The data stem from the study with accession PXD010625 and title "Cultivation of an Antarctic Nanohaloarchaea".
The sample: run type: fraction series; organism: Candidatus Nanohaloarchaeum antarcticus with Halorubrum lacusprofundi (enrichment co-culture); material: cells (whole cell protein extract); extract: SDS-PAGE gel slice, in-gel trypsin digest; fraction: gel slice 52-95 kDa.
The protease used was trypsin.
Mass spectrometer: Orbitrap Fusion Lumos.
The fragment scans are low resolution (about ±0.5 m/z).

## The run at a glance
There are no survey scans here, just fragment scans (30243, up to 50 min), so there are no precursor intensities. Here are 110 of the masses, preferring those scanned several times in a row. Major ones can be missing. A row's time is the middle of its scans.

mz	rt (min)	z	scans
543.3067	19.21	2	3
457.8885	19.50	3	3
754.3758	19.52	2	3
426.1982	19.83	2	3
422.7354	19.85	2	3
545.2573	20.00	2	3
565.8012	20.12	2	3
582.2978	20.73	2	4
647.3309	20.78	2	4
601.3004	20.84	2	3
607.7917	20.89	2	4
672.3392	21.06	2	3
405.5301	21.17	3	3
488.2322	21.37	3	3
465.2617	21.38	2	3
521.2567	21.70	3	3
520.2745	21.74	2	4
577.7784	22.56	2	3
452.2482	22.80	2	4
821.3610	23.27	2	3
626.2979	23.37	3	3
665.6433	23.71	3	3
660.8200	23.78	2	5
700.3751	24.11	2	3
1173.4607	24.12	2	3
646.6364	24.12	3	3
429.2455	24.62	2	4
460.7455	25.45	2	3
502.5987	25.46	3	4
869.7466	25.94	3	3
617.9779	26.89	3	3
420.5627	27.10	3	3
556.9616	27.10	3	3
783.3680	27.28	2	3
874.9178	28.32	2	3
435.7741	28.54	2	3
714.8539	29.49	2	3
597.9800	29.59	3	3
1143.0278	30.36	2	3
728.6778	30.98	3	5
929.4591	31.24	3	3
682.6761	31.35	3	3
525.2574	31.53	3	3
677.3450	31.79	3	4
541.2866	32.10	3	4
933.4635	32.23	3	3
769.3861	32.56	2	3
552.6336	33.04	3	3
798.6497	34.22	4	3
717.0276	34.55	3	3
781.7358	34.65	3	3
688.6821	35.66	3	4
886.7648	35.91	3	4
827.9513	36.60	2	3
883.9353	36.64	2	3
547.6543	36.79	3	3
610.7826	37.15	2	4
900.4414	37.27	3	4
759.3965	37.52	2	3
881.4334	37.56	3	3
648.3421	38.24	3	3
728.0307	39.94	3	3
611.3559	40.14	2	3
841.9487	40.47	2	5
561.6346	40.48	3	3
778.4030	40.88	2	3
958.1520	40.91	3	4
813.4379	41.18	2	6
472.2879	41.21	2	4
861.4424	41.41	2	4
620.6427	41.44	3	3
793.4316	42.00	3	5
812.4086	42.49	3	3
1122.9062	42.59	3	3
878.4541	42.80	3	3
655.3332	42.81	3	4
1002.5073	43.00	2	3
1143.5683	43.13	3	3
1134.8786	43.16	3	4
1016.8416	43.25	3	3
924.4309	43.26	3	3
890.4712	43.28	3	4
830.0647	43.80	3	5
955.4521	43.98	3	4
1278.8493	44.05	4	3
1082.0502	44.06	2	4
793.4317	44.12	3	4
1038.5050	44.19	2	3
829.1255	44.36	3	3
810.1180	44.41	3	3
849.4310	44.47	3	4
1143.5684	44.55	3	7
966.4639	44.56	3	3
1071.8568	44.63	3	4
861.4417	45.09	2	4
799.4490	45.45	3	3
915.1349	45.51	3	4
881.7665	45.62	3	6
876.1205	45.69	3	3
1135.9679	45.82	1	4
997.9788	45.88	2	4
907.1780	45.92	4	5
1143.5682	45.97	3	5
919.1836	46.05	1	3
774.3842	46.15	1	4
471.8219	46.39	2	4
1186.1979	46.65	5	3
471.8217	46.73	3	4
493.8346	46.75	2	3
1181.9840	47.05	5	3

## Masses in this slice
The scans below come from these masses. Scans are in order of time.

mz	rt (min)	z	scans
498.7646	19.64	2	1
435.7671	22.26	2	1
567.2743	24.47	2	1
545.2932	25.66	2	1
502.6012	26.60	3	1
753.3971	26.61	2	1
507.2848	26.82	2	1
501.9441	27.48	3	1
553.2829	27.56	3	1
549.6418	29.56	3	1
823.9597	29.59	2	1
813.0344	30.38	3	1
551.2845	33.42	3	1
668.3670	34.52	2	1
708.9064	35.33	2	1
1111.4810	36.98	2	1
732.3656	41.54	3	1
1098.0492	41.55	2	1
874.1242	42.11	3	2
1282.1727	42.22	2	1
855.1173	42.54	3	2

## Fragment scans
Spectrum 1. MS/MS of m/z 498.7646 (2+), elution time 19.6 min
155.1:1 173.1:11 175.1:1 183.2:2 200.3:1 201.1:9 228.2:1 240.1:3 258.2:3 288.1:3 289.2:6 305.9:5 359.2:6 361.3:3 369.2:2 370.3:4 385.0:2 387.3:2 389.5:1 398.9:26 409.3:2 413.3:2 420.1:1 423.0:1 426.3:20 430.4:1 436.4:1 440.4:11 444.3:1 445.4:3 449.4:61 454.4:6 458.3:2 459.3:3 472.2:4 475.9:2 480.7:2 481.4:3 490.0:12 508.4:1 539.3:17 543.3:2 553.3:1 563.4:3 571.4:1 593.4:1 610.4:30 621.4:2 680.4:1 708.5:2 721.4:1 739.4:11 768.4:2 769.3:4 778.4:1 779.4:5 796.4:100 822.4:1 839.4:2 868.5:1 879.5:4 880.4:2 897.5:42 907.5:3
Fragment annotation: 289.2 (y2 +NR), 426.3 (y3 +H), 539.3 (y4 +L), 610.4 (y5 +A), 305.9 (y5^2), 739.4 (y6 +E), 796.4 (y7 +G), 398.9 (y7^2), 897.5 (y8 +T), 449.4 (y8^2), 201.1 (b2 +VT), 258.2 (b3 +G), 387.3 (b4 +E), 458.3 (b5 +A), 779.4 (y7-17), 879.5 (y8-18), 440.4 (y8-18^2), 240.1 (b3-18), 369.2 (b4-18), 173.1 (a2), 359.2 (a4), 490.0 (precursor-18^2)
Sequence: VTGEALHNR
How sure: 99%
Also possible: none found

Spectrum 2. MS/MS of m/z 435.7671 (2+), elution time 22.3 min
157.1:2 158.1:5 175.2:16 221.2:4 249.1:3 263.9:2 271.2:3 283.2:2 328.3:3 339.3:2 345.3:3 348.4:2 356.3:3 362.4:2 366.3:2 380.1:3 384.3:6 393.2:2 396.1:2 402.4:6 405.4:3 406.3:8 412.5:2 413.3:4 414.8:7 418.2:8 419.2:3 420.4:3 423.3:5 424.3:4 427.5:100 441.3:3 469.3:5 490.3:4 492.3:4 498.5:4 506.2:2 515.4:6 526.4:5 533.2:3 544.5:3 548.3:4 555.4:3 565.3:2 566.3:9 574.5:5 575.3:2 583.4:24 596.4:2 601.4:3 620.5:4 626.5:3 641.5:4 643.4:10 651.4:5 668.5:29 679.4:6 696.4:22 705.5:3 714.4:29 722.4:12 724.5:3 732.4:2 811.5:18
Fragment annotation: 175.2 (y1 +R), 345.3 (y3 +GI), 402.4 (y4 +G), 515.4 (y5 +L), 643.4 (y6 +Q), 714.4 (y7 +A), 356.3 (b3 +RAQ), 469.3 (b4 +L), 526.4 (b5 +G), 583.4 (b6 +G), 696.4 (b7 +I), 157.1 (y1-18), 158.1 (y1-17), 271.2 (y2-17), 565.3 (b6-18), 566.3 (b6-17), 679.4 (b7-17), 555.4 (a6), 668.5 (a7)
Sequence: RAQLGGIR
How sure: 99%
Also possible: none found

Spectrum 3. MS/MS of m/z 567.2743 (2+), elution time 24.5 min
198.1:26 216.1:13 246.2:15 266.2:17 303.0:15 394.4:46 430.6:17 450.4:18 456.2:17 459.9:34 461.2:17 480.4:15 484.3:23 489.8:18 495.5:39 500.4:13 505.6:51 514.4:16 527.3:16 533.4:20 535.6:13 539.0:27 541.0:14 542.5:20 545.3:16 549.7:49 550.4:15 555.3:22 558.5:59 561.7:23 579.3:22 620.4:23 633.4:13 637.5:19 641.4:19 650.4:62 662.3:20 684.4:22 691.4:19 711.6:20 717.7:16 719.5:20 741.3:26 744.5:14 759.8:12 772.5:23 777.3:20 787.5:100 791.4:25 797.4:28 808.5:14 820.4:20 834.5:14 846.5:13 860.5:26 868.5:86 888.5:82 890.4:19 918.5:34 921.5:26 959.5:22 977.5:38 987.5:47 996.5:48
Fragment annotation: 246.2 (y2 +VK), 450.4 (y4 +GF), 579.3 (y5 +E), 650.4 (y6 +A), 787.5 (y7 +H), 394.4 (y7^2), 918.5 (y8 +M), 459.9 (y8^2), 495.5 (y9^2 +A), 539.0 (y10^2 +S), 216.1 (b3 +GSA), 484.3 (b5 +MH), 555.3 (b6 +A), 684.4 (b7 +E), 741.3 (b8 +G), 888.5 (b9 +F), 987.5 (b10 +V), 633.4 (y6-17), 198.1 (b3-18), 860.5 (a9), 558.5 (precursor-18^2)
Sequence: GSAMHAEGFVK
How sure: 99%
Also possible: none found

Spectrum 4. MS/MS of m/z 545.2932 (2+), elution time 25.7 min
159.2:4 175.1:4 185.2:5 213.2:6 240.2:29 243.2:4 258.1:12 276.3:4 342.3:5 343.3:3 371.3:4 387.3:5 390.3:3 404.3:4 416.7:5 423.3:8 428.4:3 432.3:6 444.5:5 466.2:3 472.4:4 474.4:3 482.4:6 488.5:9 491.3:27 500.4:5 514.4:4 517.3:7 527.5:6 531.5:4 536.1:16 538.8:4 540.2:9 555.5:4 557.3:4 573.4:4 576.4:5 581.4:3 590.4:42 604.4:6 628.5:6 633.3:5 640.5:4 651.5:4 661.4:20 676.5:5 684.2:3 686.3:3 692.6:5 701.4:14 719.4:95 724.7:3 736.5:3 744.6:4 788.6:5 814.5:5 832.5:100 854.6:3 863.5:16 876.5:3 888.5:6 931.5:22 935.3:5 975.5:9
Fragment annotation: 276.3 (y2 +EK), 404.3 (y3 +K), 590.4 (y5 +GE), 719.4 (y6 +E), 832.5 (y7 +I), 258.1 (b2 +KE), 371.3 (b3 +I), 500.4 (b4 +E), 557.3 (b5 +G), 686.3 (b6 +E), 387.3 (y3-17), 573.4 (y5-17), 701.4 (y6-18), 240.2 (b2-18), 482.4 (b4-18), 540.2 (b5-17)
Sequence: KEIEGEKEK
How sure: 99%
Also possible: none found

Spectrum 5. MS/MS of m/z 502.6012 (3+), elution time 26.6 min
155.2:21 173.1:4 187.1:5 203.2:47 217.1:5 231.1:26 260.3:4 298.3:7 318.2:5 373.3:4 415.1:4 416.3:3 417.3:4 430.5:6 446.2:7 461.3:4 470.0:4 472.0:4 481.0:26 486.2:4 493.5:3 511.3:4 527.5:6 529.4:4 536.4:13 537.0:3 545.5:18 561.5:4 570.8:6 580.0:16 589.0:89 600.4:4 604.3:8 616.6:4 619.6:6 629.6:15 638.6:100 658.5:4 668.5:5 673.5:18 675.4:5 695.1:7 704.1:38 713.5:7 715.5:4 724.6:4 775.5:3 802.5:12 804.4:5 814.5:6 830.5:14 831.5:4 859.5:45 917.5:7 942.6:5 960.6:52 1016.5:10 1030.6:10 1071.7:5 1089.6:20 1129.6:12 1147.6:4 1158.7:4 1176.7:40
Fragment annotation: no assignments
Sequence: unknown

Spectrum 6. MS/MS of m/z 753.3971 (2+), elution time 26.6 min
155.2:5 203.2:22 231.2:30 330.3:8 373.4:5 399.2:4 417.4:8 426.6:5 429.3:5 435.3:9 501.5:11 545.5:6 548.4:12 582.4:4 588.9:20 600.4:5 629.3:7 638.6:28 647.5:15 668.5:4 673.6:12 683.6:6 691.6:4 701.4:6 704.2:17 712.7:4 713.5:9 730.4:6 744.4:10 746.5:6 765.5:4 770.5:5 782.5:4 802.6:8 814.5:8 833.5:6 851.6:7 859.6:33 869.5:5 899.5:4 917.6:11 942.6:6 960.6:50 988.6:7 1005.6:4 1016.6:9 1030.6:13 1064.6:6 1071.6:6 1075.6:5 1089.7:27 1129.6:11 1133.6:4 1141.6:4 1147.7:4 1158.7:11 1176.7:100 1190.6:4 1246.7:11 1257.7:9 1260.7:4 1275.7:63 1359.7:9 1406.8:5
Fragment annotation: no assignments
Sequence: unknown

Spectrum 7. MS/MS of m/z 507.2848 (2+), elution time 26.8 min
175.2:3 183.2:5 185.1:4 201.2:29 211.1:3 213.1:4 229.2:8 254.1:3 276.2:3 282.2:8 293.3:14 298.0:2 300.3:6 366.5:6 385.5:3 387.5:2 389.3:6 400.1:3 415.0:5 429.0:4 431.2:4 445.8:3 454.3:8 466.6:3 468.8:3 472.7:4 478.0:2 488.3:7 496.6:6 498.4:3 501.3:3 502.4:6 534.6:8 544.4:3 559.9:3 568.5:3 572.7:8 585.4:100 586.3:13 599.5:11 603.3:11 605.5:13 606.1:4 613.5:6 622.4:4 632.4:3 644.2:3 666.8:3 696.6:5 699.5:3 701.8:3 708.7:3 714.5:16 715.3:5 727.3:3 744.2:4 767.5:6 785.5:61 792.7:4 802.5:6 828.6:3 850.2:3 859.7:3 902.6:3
Fragment annotation: 175.2 (y1 +R), 276.2 (y2 +T), 389.3 (y3 +L), 488.3 (y4 +V), 585.4 (y5 +P), 293.3 (y5^2), 714.5 (y6 +E), 785.5 (y7 +A), 229.2 (b2 +EV), 300.3 (b3 +A), 767.5 (y7-18), 211.1 (b2-18), 282.2 (b3-18), 201.2 (a2), 586.3 (y5 iso1), 715.3 (y6 iso1)
Sequence: EVAEPVLTR
How sure: 99%
Also possible: none found

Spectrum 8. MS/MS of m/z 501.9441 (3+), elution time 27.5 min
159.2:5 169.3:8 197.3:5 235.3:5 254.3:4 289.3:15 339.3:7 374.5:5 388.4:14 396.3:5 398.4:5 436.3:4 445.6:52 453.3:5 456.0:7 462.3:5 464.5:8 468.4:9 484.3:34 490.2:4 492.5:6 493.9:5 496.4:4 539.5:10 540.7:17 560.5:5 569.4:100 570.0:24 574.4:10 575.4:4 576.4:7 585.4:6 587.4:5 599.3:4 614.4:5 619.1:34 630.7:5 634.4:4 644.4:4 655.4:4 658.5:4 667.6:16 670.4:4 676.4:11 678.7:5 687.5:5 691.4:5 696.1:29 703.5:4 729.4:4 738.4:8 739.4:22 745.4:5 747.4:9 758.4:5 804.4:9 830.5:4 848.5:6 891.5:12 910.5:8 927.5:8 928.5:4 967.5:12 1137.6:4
Fragment annotation: 468.4 (y4), 539.5 (y5 +A), 676.4 (y6 +H), 747.4 (y7 +A), 910.5 (y8 +Y), 456.0 (y8^2), 967.5 (y9 +G), 484.3 (y9^2), 540.7 (y10^2 +L), 1137.6 (y11 +G), 569.4 (y11^2), 619.1 (y12^2 +V), 667.6 (y13^2 +P), 445.6 (y13^3), 696.1 (y14^2 +G), 587.4 (b12^2), 576.4 (b7-18), 739.4 (b8-18), 396.3 (a5)
Sequence: LGPVGLGYAHAHVGR
How sure: 99%
Also possible: none found

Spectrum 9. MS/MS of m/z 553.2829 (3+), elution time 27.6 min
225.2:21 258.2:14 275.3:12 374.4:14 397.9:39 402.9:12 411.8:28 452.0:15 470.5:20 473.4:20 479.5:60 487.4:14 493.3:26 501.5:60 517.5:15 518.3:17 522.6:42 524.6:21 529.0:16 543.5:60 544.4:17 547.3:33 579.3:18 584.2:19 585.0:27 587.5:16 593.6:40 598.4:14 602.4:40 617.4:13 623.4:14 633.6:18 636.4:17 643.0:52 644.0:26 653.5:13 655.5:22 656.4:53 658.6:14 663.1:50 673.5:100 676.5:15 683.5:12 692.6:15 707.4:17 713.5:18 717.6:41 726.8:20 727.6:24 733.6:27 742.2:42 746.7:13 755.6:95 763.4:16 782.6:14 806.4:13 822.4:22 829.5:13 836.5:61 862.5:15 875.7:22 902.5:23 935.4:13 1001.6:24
Fragment annotation: 275.3 (y2 +QK), 374.4 (y3 +V), 473.4 (y4 +V), 602.4 (y5 +E), 673.5 (y6 +A), 836.5 (y7 +Y), 653.5 (y11^2), 717.6 (y12^2 +K), 524.6 (y13^3 +H), 225.2 (b2 +SH), 636.4 (b6), 822.4 (b7 +W), 411.8 (b7^2), 493.3 (b8^2 +Y), 529.0 (b9^2 +A), 593.6 (b10^2 +E), 643.0 (b11^2 +V), 692.6 (b12^2 +V), 258.2 (y2-17), 655.5 (y6-18), 683.5 (b12-18^2), 547.3 (precursor-18^3)
Sequence: SHKPGEWYAEVVQK
How sure: 99%
Also possible: none found

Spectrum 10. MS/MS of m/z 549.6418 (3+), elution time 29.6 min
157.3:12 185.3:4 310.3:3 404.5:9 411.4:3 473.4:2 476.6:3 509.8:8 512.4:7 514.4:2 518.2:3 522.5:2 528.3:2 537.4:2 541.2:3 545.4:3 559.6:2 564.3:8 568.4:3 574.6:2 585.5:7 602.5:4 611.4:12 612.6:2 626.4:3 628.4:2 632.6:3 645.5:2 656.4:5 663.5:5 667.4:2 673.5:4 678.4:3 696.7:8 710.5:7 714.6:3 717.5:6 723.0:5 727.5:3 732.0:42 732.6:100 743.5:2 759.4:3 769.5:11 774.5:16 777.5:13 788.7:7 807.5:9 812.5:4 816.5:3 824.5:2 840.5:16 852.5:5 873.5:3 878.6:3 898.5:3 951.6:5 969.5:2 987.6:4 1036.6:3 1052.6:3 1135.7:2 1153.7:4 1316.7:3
Fragment annotation: 310.3 (y2 +YK), 411.4 (y3 +T), 512.4 (y4 +T), 611.4 (y5 +V), 710.5 (y6 +V), 807.5 (y7 +P), 404.5 (y7^2), 878.6 (y8 +A), 696.7 (y12^2), 732.0 (y13^2 +A), 788.7 (y14^2 +I), 185.3 (b2 +AI), 769.5 (b7), 840.5 (b8 +A), 1036.6 (b10 +PV), 1135.7 (b11 +V), 568.4 (b11^2), 157.3 (a2), 612.6 (y5 iso1)
Sequence: AIAERLDAPVVTTYK
How sure: 99%
Also possible: none found

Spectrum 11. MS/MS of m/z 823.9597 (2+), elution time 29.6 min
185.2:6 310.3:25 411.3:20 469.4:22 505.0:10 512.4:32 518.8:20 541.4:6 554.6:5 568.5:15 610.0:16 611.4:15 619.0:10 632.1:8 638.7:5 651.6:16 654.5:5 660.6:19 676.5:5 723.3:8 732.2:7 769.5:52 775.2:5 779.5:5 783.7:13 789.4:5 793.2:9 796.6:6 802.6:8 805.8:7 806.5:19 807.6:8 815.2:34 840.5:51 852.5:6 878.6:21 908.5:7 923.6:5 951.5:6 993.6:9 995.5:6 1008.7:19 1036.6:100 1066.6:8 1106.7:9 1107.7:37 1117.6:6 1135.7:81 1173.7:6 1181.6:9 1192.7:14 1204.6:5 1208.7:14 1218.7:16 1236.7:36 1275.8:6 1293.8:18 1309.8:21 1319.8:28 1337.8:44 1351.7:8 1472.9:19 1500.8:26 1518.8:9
The same neutral mass as scan 10, in a different charge state and at about the same time. The peaks in common include that scan's b11, b11^2, y2, y3, y4, y5, y8 and y13^2.
Fragment annotation: 310.3 (y2 +YK), 411.3 (y3 +T), 512.4 (y4 +T), 611.4 (y5 +V), 878.6 (y8 +APV), 993.6 (y9 +D), 1106.7 (y10 +L), 632.1 (y11^2 +R), 732.2 (y13^2 +AE), 185.2 (b2 +AI), 541.4 (b5 +AER), 654.5 (b6 +L), 769.5 (b7 +D), 840.5 (b8 +A), 469.4 (b9^2 +P), 1036.6 (b10 +V), 518.8 (b10^2), 1135.7 (b11 +V), 568.5 (b11^2), 1236.7 (b12 +T), 619.0 (b12^2), 1337.8 (b13 +T), 1500.8 (b14 +Y), 789.4 (y7-18), 779.5 (y14-18^2), 1117.6 (b11-18), 1218.7 (b12-18), 1319.8 (b13-18), 1107.7 (a11), 1208.7 (a12), 1309.8 (a13), 1472.9 (a14), 815.2 (precursor-18^2)
Sequence: AIAERLDAPVVTTYK
How sure: 99%
Also possible: none found

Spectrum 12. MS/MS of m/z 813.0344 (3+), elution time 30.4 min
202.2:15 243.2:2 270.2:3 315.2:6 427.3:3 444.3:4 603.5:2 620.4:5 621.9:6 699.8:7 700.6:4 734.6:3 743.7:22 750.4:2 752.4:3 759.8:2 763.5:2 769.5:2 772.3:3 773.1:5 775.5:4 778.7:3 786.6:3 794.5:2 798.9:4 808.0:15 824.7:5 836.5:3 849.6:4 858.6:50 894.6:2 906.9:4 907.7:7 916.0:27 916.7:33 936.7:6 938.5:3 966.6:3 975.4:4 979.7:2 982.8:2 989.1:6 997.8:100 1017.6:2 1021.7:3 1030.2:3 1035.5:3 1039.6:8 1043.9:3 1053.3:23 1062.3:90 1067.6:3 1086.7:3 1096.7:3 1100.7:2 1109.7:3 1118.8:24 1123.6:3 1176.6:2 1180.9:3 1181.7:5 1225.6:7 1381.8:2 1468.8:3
Fragment annotation: 620.4 (y5), 621.9 (y10^2), 743.7 (y13^2 +SGV), 808.0 (y14^2 +E), 858.6 (y15^2 +T), 916.0 (y16^2 +D), 997.8 (y17^2 +Y), 1062.3 (y18^2 +E), 1118.8 (y19^2 +I), 202.2 (b2 +SN), 315.2 (b3 +I), 444.3 (b4 +E), 1096.7 (b10), 603.5 (y5-17), 775.5 (y7-17), 938.5 (y8-17), 1053.3 (y18-18^2), 427.3 (b4-17)
Sequence: SNIEYDTESGVWTYGDRTSTR
How sure: 99%
Also possible: none found

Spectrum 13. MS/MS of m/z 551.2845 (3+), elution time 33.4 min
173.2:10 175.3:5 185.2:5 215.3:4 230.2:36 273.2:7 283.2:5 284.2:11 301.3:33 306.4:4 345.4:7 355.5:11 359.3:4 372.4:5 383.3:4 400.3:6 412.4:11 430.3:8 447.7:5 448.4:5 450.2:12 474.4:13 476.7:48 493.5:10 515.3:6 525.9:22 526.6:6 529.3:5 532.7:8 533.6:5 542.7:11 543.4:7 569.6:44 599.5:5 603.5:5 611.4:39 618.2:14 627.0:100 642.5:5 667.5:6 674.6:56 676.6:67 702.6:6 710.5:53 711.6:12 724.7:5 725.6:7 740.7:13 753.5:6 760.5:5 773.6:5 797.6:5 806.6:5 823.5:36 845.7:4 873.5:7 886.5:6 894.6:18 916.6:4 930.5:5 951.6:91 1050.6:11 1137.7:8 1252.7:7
Fragment annotation: 175.3 (y1 +R), 345.4 (y3 +GL), 474.4 (y4 +E), 611.4 (y5 +H), 306.4 (y5^2), 710.5 (y6 +V), 823.5 (y7 +I), 894.6 (y8 +A), 951.6 (y9 +G), 476.7 (y9^2), 1050.6 (y10 +V), 525.9 (y10^2), 1137.7 (y11 +S), 569.6 (y11^2), 1252.7 (y12 +D), 627.0 (y12^2), 676.6 (y13^2 +V), 740.7 (y15^2 +GA), 173.2 (b2 +DG), 230.2 (b3 +G), 301.3 (b4 +A), 400.3 (b5 +V), 515.3 (b6 +D), 806.6 (y7-17), 618.2 (y12-18^2), 667.5 (y13-18^2), 283.2 (b4-18), 273.2 (a4), 412.4 (y7^2 or y12-18^3), 711.6 (y6 iso1)
Sequence: DGGAVDSVGAIVHEGLR
How sure: 99%
Also possible: none found

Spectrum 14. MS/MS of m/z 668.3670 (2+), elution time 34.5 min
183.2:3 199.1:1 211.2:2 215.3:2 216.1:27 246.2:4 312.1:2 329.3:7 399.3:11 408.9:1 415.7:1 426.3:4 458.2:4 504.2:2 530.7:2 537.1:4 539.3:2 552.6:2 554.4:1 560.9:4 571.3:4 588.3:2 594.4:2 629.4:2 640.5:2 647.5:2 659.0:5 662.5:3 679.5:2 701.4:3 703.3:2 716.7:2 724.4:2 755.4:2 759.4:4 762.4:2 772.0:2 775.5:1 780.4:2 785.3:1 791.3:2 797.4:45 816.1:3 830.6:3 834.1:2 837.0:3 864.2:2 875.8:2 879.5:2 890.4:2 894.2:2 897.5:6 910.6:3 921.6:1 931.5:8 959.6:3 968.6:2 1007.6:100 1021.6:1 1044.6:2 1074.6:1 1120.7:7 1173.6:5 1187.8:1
Fragment annotation: 246.2 (y2 +AR), 458.2 (y4 +PD), 571.3 (y5 +L), 797.4 (y7 +PE), 399.3 (y7^2), 910.6 (y8 +I), 1007.6 (y9 +P), 1120.7 (y10 +I), 560.9 (y10^2), 216.1 (b2 +SQ), 329.3 (b3 +I), 426.3 (b4 +P)
Sequence: SQIPIPELPDAR
How sure: 99%
Also possible: none found

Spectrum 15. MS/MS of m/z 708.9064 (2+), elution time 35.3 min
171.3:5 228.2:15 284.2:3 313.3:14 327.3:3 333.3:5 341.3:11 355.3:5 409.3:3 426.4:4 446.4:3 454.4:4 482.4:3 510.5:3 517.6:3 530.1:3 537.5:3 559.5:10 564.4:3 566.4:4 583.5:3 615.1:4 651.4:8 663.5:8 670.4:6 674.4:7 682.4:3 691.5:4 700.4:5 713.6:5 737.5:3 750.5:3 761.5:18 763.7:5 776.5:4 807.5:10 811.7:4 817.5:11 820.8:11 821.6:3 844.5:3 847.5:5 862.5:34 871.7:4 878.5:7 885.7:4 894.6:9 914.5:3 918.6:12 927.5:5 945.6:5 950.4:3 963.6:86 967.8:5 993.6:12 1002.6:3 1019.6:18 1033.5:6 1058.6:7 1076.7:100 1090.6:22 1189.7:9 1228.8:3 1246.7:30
Fragment annotation: 333.3 (y3 +SAR), 446.4 (y4 +I), 559.5 (y5 +L), 674.4 (y6 +D), 761.5 (y7 +S), 862.5 (y8 +T), 963.6 (y9 +T), 482.4 (y9^2), 1076.7 (y10 +L), 1189.7 (y11 +I), 1246.7 (y12 +G), 171.3 (b2 +AV), 228.2 (b3 +G), 341.3 (b4 +I), 454.4 (b5 +L), 844.5 (y8-18), 945.6 (y9-18), 1058.6 (y10-18), 1228.8 (y12-18), 537.5 (b6-18), 313.3 (a4), 426.4 (a5)
Sequence: AVGILTTSDLISAR
How sure: 99%
Also possible: none found

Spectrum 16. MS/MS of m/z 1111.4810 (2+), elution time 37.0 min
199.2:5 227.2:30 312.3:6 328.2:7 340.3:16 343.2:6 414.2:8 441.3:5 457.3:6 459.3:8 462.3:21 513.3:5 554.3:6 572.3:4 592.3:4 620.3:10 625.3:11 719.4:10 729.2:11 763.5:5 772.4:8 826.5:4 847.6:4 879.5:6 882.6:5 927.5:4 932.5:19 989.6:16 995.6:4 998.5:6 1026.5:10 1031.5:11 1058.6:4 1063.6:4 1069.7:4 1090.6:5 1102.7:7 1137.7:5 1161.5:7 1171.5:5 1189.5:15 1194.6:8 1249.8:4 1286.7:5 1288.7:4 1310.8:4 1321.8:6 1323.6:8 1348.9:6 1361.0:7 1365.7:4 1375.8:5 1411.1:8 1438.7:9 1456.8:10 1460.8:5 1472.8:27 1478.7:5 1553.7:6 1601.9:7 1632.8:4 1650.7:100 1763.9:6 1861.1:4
Fragment annotation: 462.3 (y4), 625.3 (y5 +Y), 772.4 (y6 +F), 932.5 (y7 +C(cam)), 1031.5 (y8 +V), 1194.6 (y9 +Y), 1323.6 (y10 +E), 1438.7 (y11 +D), 1553.7 (y12 +D), 1650.7 (y13 +P), 1763.9 (y14 +I), 995.6 (y16^2 +PE), 459.3 (b4), 572.3 (b5 +I), 1632.8 (y13-18), 312.3 (b3-18), 441.3 (b4-18), 554.3 (b5-18), 1102.7 (precursor-18^2)
Sequence: MTPEIPDDEYVC(cam)FYPMSK
How sure: 99%
Also possible: none found

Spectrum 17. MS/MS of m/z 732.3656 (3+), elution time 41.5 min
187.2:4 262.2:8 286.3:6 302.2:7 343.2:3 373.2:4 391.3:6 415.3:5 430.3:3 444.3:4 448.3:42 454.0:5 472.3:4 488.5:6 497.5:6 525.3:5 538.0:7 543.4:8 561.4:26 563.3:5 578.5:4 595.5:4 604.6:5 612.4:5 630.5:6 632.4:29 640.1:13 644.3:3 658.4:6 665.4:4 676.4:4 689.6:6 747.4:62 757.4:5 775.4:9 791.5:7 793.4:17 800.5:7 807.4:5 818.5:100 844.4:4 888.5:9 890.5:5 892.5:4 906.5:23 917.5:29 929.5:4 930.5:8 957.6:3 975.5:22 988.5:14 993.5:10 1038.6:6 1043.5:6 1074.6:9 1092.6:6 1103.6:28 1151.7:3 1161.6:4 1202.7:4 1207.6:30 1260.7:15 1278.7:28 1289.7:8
Fragment annotation: 262.2 (y2 +SR), 391.3 (y3 +E), 448.3 (y4 +G), 561.4 (y5 +L), 632.4 (y6 +A), 747.4 (y7 +D), 818.5 (y8 +A), 917.5 (y9 +V), 988.5 (y10 +A), 1103.6 (y11 +D), 1202.7 (y12 +V), 1289.7 (y13 +S), 343.2 (b4), 630.5 (b7 +SLS), 793.4 (b8 +Y), 906.5 (b9 +L), 993.5 (b10 +S), 1092.6 (b11 +V), 1207.6 (b12 +D), 604.6 (b12^2), 1278.7 (b13 +A), 640.1 (b13^2), 689.6 (b14^2 +V), 373.2 (y3-18), 800.5 (y8-18), 525.3 (b6-18), 612.4 (b7-18), 775.4 (b8-18), 888.5 (b9-18), 1074.6 (b11-18), 538.0 (b11-18^2), 595.5 (b12-18^2), 1260.7 (b13-18), 975.5 (b10-18 or y19-18^2)
Sequence: VGADSLSYLSVDAVADALGESR
How sure: 99%
Also possible: none found

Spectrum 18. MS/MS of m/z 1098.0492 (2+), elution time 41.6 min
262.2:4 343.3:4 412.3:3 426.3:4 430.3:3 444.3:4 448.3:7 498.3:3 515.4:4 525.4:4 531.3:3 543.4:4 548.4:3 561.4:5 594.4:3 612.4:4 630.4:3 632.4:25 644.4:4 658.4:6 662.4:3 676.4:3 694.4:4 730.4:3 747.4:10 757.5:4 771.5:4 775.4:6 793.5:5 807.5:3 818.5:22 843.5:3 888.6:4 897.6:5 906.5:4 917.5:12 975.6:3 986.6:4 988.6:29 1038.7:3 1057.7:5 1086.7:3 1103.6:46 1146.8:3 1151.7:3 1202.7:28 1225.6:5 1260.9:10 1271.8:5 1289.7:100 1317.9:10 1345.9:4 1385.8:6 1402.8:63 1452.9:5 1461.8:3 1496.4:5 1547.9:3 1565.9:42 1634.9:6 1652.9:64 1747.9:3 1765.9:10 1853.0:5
The same neutral mass as scan 17, at another charge and at about the same time. The peaks in common include that scan's y6, y7, y8, y9, y10, y11, y12 and y13.
Fragment annotation: 262.2 (y2 +SR), 448.3 (y4 +GE), 561.4 (y5 +L), 632.4 (y6 +A), 747.4 (y7 +D), 818.5 (y8 +A), 917.5 (y9 +V), 988.6 (y10 +A), 1103.6 (y11 +D), 1202.7 (y12 +V), 1289.7 (y13 +S), 1402.8 (y14 +L), 1565.9 (y15 +Y), 1652.9 (y16 +S), 1765.9 (y17 +L), 1853.0 (y18 +S), 343.3 (b4), 630.4 (b7 +SLS), 793.5 (b8 +Y), 906.5 (b9 +L), 1747.9 (b18), 730.4 (y7-17), 1086.7 (y11-17), 1271.8 (y13-18), 1385.8 (y14-17), 1547.9 (y15-18), 412.3 (b5-18), 525.4 (b6-18), 612.4 (b7-18), 775.4 (b8-18), 888.6 (b9-18), 1260.9 (b13-18), 515.4 (a6)
Sequence: VGADSLSYLSVDAVADALGESR
How sure: 99%
Also possible: none found

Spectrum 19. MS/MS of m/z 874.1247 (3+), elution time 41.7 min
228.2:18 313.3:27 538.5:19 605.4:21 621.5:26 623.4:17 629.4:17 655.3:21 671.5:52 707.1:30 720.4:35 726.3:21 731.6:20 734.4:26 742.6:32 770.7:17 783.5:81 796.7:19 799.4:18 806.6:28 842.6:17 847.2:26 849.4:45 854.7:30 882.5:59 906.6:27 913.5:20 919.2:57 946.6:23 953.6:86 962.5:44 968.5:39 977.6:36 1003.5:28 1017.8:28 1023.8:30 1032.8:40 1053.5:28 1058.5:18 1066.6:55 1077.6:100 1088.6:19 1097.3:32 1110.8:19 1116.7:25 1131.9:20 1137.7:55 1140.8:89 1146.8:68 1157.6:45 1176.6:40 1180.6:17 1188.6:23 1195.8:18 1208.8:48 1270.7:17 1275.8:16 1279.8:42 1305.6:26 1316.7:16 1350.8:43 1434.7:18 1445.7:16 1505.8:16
Fragment annotation: 655.3 (y6), 726.3 (y7 +A), 783.5 (y8 +G), 882.5 (y9 +V), 953.6 (y10 +A), 1066.6 (y11 +L), 1137.7 (y12 +A), 1208.8 (y13 +A), 1279.8 (y14 +A), 1350.8 (y15 +A), 854.7 (y18^2 +DEI), 919.2 (y19^2 +E), 968.5 (y20^2 +V), 1032.8 (y21^2 +Q), 1097.3 (y22^2 +E), 1140.8 (y23^2 +S), 228.2 (b3 +LGG), 913.5 (b9), 1157.6 (b11 +DE), 1270.7 (b12 +I), 671.5 (b13^2 +A), 707.1 (b14^2 +A), 742.6 (b15^2 +A), 313.3 (a4)
Sequence: LGGISEQVEDEIAAAALAVGASH(cam)AGVK
How sure: 70%
Also possible: none of these [30%]

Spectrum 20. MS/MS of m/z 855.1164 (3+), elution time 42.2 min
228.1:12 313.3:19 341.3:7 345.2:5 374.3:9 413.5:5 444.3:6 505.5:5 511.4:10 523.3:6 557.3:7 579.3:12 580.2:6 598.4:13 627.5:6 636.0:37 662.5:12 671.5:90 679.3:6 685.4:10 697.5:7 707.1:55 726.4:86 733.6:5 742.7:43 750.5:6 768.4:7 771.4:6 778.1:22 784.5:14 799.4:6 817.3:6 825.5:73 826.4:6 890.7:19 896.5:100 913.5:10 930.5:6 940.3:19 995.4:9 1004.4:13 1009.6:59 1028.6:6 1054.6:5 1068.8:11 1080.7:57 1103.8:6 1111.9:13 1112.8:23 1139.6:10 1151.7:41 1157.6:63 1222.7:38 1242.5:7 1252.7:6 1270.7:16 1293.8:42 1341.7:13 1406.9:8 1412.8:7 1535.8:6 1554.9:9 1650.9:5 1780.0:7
Fragment annotation: 374.3 (y4), 511.4 (y5 +H), 598.4 (y6 +S), 726.4 (y8 +GA), 825.5 (y9 +V), 413.5 (y9^2), 896.5 (y10 +A), 1009.6 (y11 +L), 505.5 (y11^2), 1080.7 (y12 +A), 1151.7 (y13 +A), 1222.7 (y14 +A), 1293.8 (y15 +A), 1406.9 (y16 +I), 1535.8 (y17 +E), 768.4 (y17^2), 1650.9 (y18 +D), 1780.0 (y19 +E), 890.7 (y19^2), 940.3 (y20^2 +V), 1004.4 (y21^2 +Q), 1068.8 (y22^2 +E), 1111.9 (y23^2 +S), 228.1 (b3 +LGG), 341.3 (b4 +I), 557.3 (b6 +SE), 685.4 (b7 +Q), 784.5 (b8 +V), 913.5 (b9 +E), 1028.6 (b10 +D), 1157.6 (b11 +E), 579.3 (b11^2), 1270.7 (b12 +I), 636.0 (b12^2), 1341.7 (b13 +A), 671.5 (b13^2), 1412.8 (b14 +A), 707.1 (b14^2), 742.7 (b15^2 +A), 1554.9 (b16 +A), 778.1 (b16^2), 1139.6 (b11-18), 1252.7 (b12-18), 662.5 (b13-18^2), 733.6 (b15-18^2), 313.3 (a4), 995.4 (y21-18^2 or y21-17^2), 826.4 (y9 iso1)
Sequence: LGGISEQVEDEIAAAALAVGASHAGVK
How sure: 99%
Also possible: none found

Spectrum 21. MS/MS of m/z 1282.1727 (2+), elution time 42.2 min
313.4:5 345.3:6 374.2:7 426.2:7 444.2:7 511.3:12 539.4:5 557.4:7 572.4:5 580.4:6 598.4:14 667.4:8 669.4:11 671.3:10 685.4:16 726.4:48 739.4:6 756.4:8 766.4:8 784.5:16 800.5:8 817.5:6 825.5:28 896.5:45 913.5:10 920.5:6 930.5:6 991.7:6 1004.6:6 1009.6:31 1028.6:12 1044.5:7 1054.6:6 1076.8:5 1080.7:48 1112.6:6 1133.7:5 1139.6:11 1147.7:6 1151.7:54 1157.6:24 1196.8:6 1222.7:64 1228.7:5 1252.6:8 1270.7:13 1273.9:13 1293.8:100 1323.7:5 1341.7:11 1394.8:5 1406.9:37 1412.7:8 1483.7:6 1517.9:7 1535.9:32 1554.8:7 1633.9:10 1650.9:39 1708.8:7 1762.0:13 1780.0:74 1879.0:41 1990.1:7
Same neutral mass as scan 20, at another charge and at about the same time. The peaks in common include scan 20's y12, y13, y14, y15, y16, y17, y18 and y19.
Fragment annotation: 374.2 (y4), 511.3 (y5 +H), 598.4 (y6 +S), 669.4 (y7 +A), 726.4 (y8 +G), 825.5 (y9 +V), 896.5 (y10 +A), 1009.6 (y11 +L), 1080.7 (y12 +A), 1151.7 (y13 +A), 1222.7 (y14 +A), 1293.8 (y15 +A), 1406.9 (y16 +I), 1535.9 (y17 +E), 1650.9 (y18 +D), 1780.0 (y19 +E), 1879.0 (y20 +V), 557.4 (b6), 685.4 (b7 +Q), 784.5 (b8 +V), 913.5 (b9 +E), 1028.6 (b10 +D), 1157.6 (b11 +E), 1270.7 (b12 +I), 1341.7 (b13 +A), 1412.7 (b14 +A), 1483.7 (b15 +A), 1554.8 (b16 +A), 580.4 (y6-18), 991.7 (y11-18), 1133.7 (y13-18), 1517.9 (y17-18), 1633.9 (y18-17), 1762.0 (y19-18), 1990.1 (y21-17), 539.4 (b6-18), 667.4 (b7-18), 766.4 (b8-18), 1139.6 (b11-18), 1252.6 (b12-18), 1323.7 (b13-18), 1394.8 (b14-18), 313.4 (a4), 756.4 (a8)
Sequence: LGGISEQVEDEIAAAALAVGASHAGVK
How sure: 99%
Also possible: none found

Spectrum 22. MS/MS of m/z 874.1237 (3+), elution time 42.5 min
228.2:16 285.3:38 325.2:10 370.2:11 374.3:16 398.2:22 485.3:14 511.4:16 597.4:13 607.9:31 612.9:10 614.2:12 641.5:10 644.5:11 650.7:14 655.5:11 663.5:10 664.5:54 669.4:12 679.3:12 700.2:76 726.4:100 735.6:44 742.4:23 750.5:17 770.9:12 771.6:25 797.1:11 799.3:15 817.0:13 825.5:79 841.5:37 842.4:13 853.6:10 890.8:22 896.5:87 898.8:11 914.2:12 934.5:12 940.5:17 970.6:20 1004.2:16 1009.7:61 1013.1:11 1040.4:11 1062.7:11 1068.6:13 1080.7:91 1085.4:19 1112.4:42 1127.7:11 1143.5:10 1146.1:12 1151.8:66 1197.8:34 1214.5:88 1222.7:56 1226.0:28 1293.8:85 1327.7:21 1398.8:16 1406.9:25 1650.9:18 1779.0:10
Fragment annotation: 374.3 (y4), 511.4 (y5 +H), 669.4 (y7 +AS), 726.4 (y8 +G), 825.5 (y9 +V), 896.5 (y10 +A), 1009.7 (y11 +L), 1080.7 (y12 +A), 1151.8 (y13 +A), 1222.7 (y14 +A), 1293.8 (y15 +A), 1406.9 (y16 +I), 1650.9 (y18 +DE), 890.8 (y19^2 +E), 1004.2 (y21^2 +QV), 1112.4 (y23^2 +SE), 1226.0 (y26^2 +GGI), 228.2 (b2 +(cam)-LG), 398.2 (b4 +GI), 485.3 (b5 +S), 614.2 (b6 +E), 742.4 (b7 +Q), 841.5 (b8 +V), 970.6 (b9 +E), 1214.5 (b11 +DE), 607.9 (b11^2), 1327.7 (b12 +I), 664.5 (b12^2), 1398.8 (b13 +A), 700.2 (b13^2), 735.6 (b14^2 +A), 770.9 (b15^2 +A), 898.8 (b18^2 +ALA), 1062.7 (y12-18), 817.0 (y18-18^2), 285.3 (b3 or y3-18), 1068.6 (y22^2 or b10-17), 842.4 (b8 iso1)
Sequence: (cam)-LGGISEQVEDEIAAAALAVGASHAGVK
How sure: 25%
Also possible: none of these [75%]

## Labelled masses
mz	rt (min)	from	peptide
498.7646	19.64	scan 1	VTGEALHNR
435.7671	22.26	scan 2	RAQLGGIR
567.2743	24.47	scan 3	GSAMHAEGFVK
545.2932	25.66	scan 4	KEIEGEKEK
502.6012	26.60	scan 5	no label
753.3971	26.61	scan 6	no label
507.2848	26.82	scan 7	EVAEPVLTR
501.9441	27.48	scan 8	LGPVGLGYAHAHVGR
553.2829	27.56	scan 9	SHKPGEWYAEVVQK
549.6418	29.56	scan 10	AIAERLDAPVVTTYK
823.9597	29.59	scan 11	AIAERLDAPVVTTYK
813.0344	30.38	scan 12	SNIEYDTESGVWTYGDRTSTR
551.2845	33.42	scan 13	DGGAVDSVGAIVHEGLR
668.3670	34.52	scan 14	SQIPIPELPDAR
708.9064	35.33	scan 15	AVGILTTSDLISAR
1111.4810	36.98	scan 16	MTPEIPDDEYVC(cam)FYPMSK
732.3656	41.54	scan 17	VGADSLSYLSVDAVADALGESR
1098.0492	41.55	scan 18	VGADSLSYLSVDAVADALGESR
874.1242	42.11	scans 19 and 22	LGGISEQVEDEIAAAALAVGASH(cam)AGVK (uncertain)
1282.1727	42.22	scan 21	LGGISEQVEDEIAAAALAVGASHAGVK
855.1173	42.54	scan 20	LGGISEQVEDEIAAAALAVGASHAGVK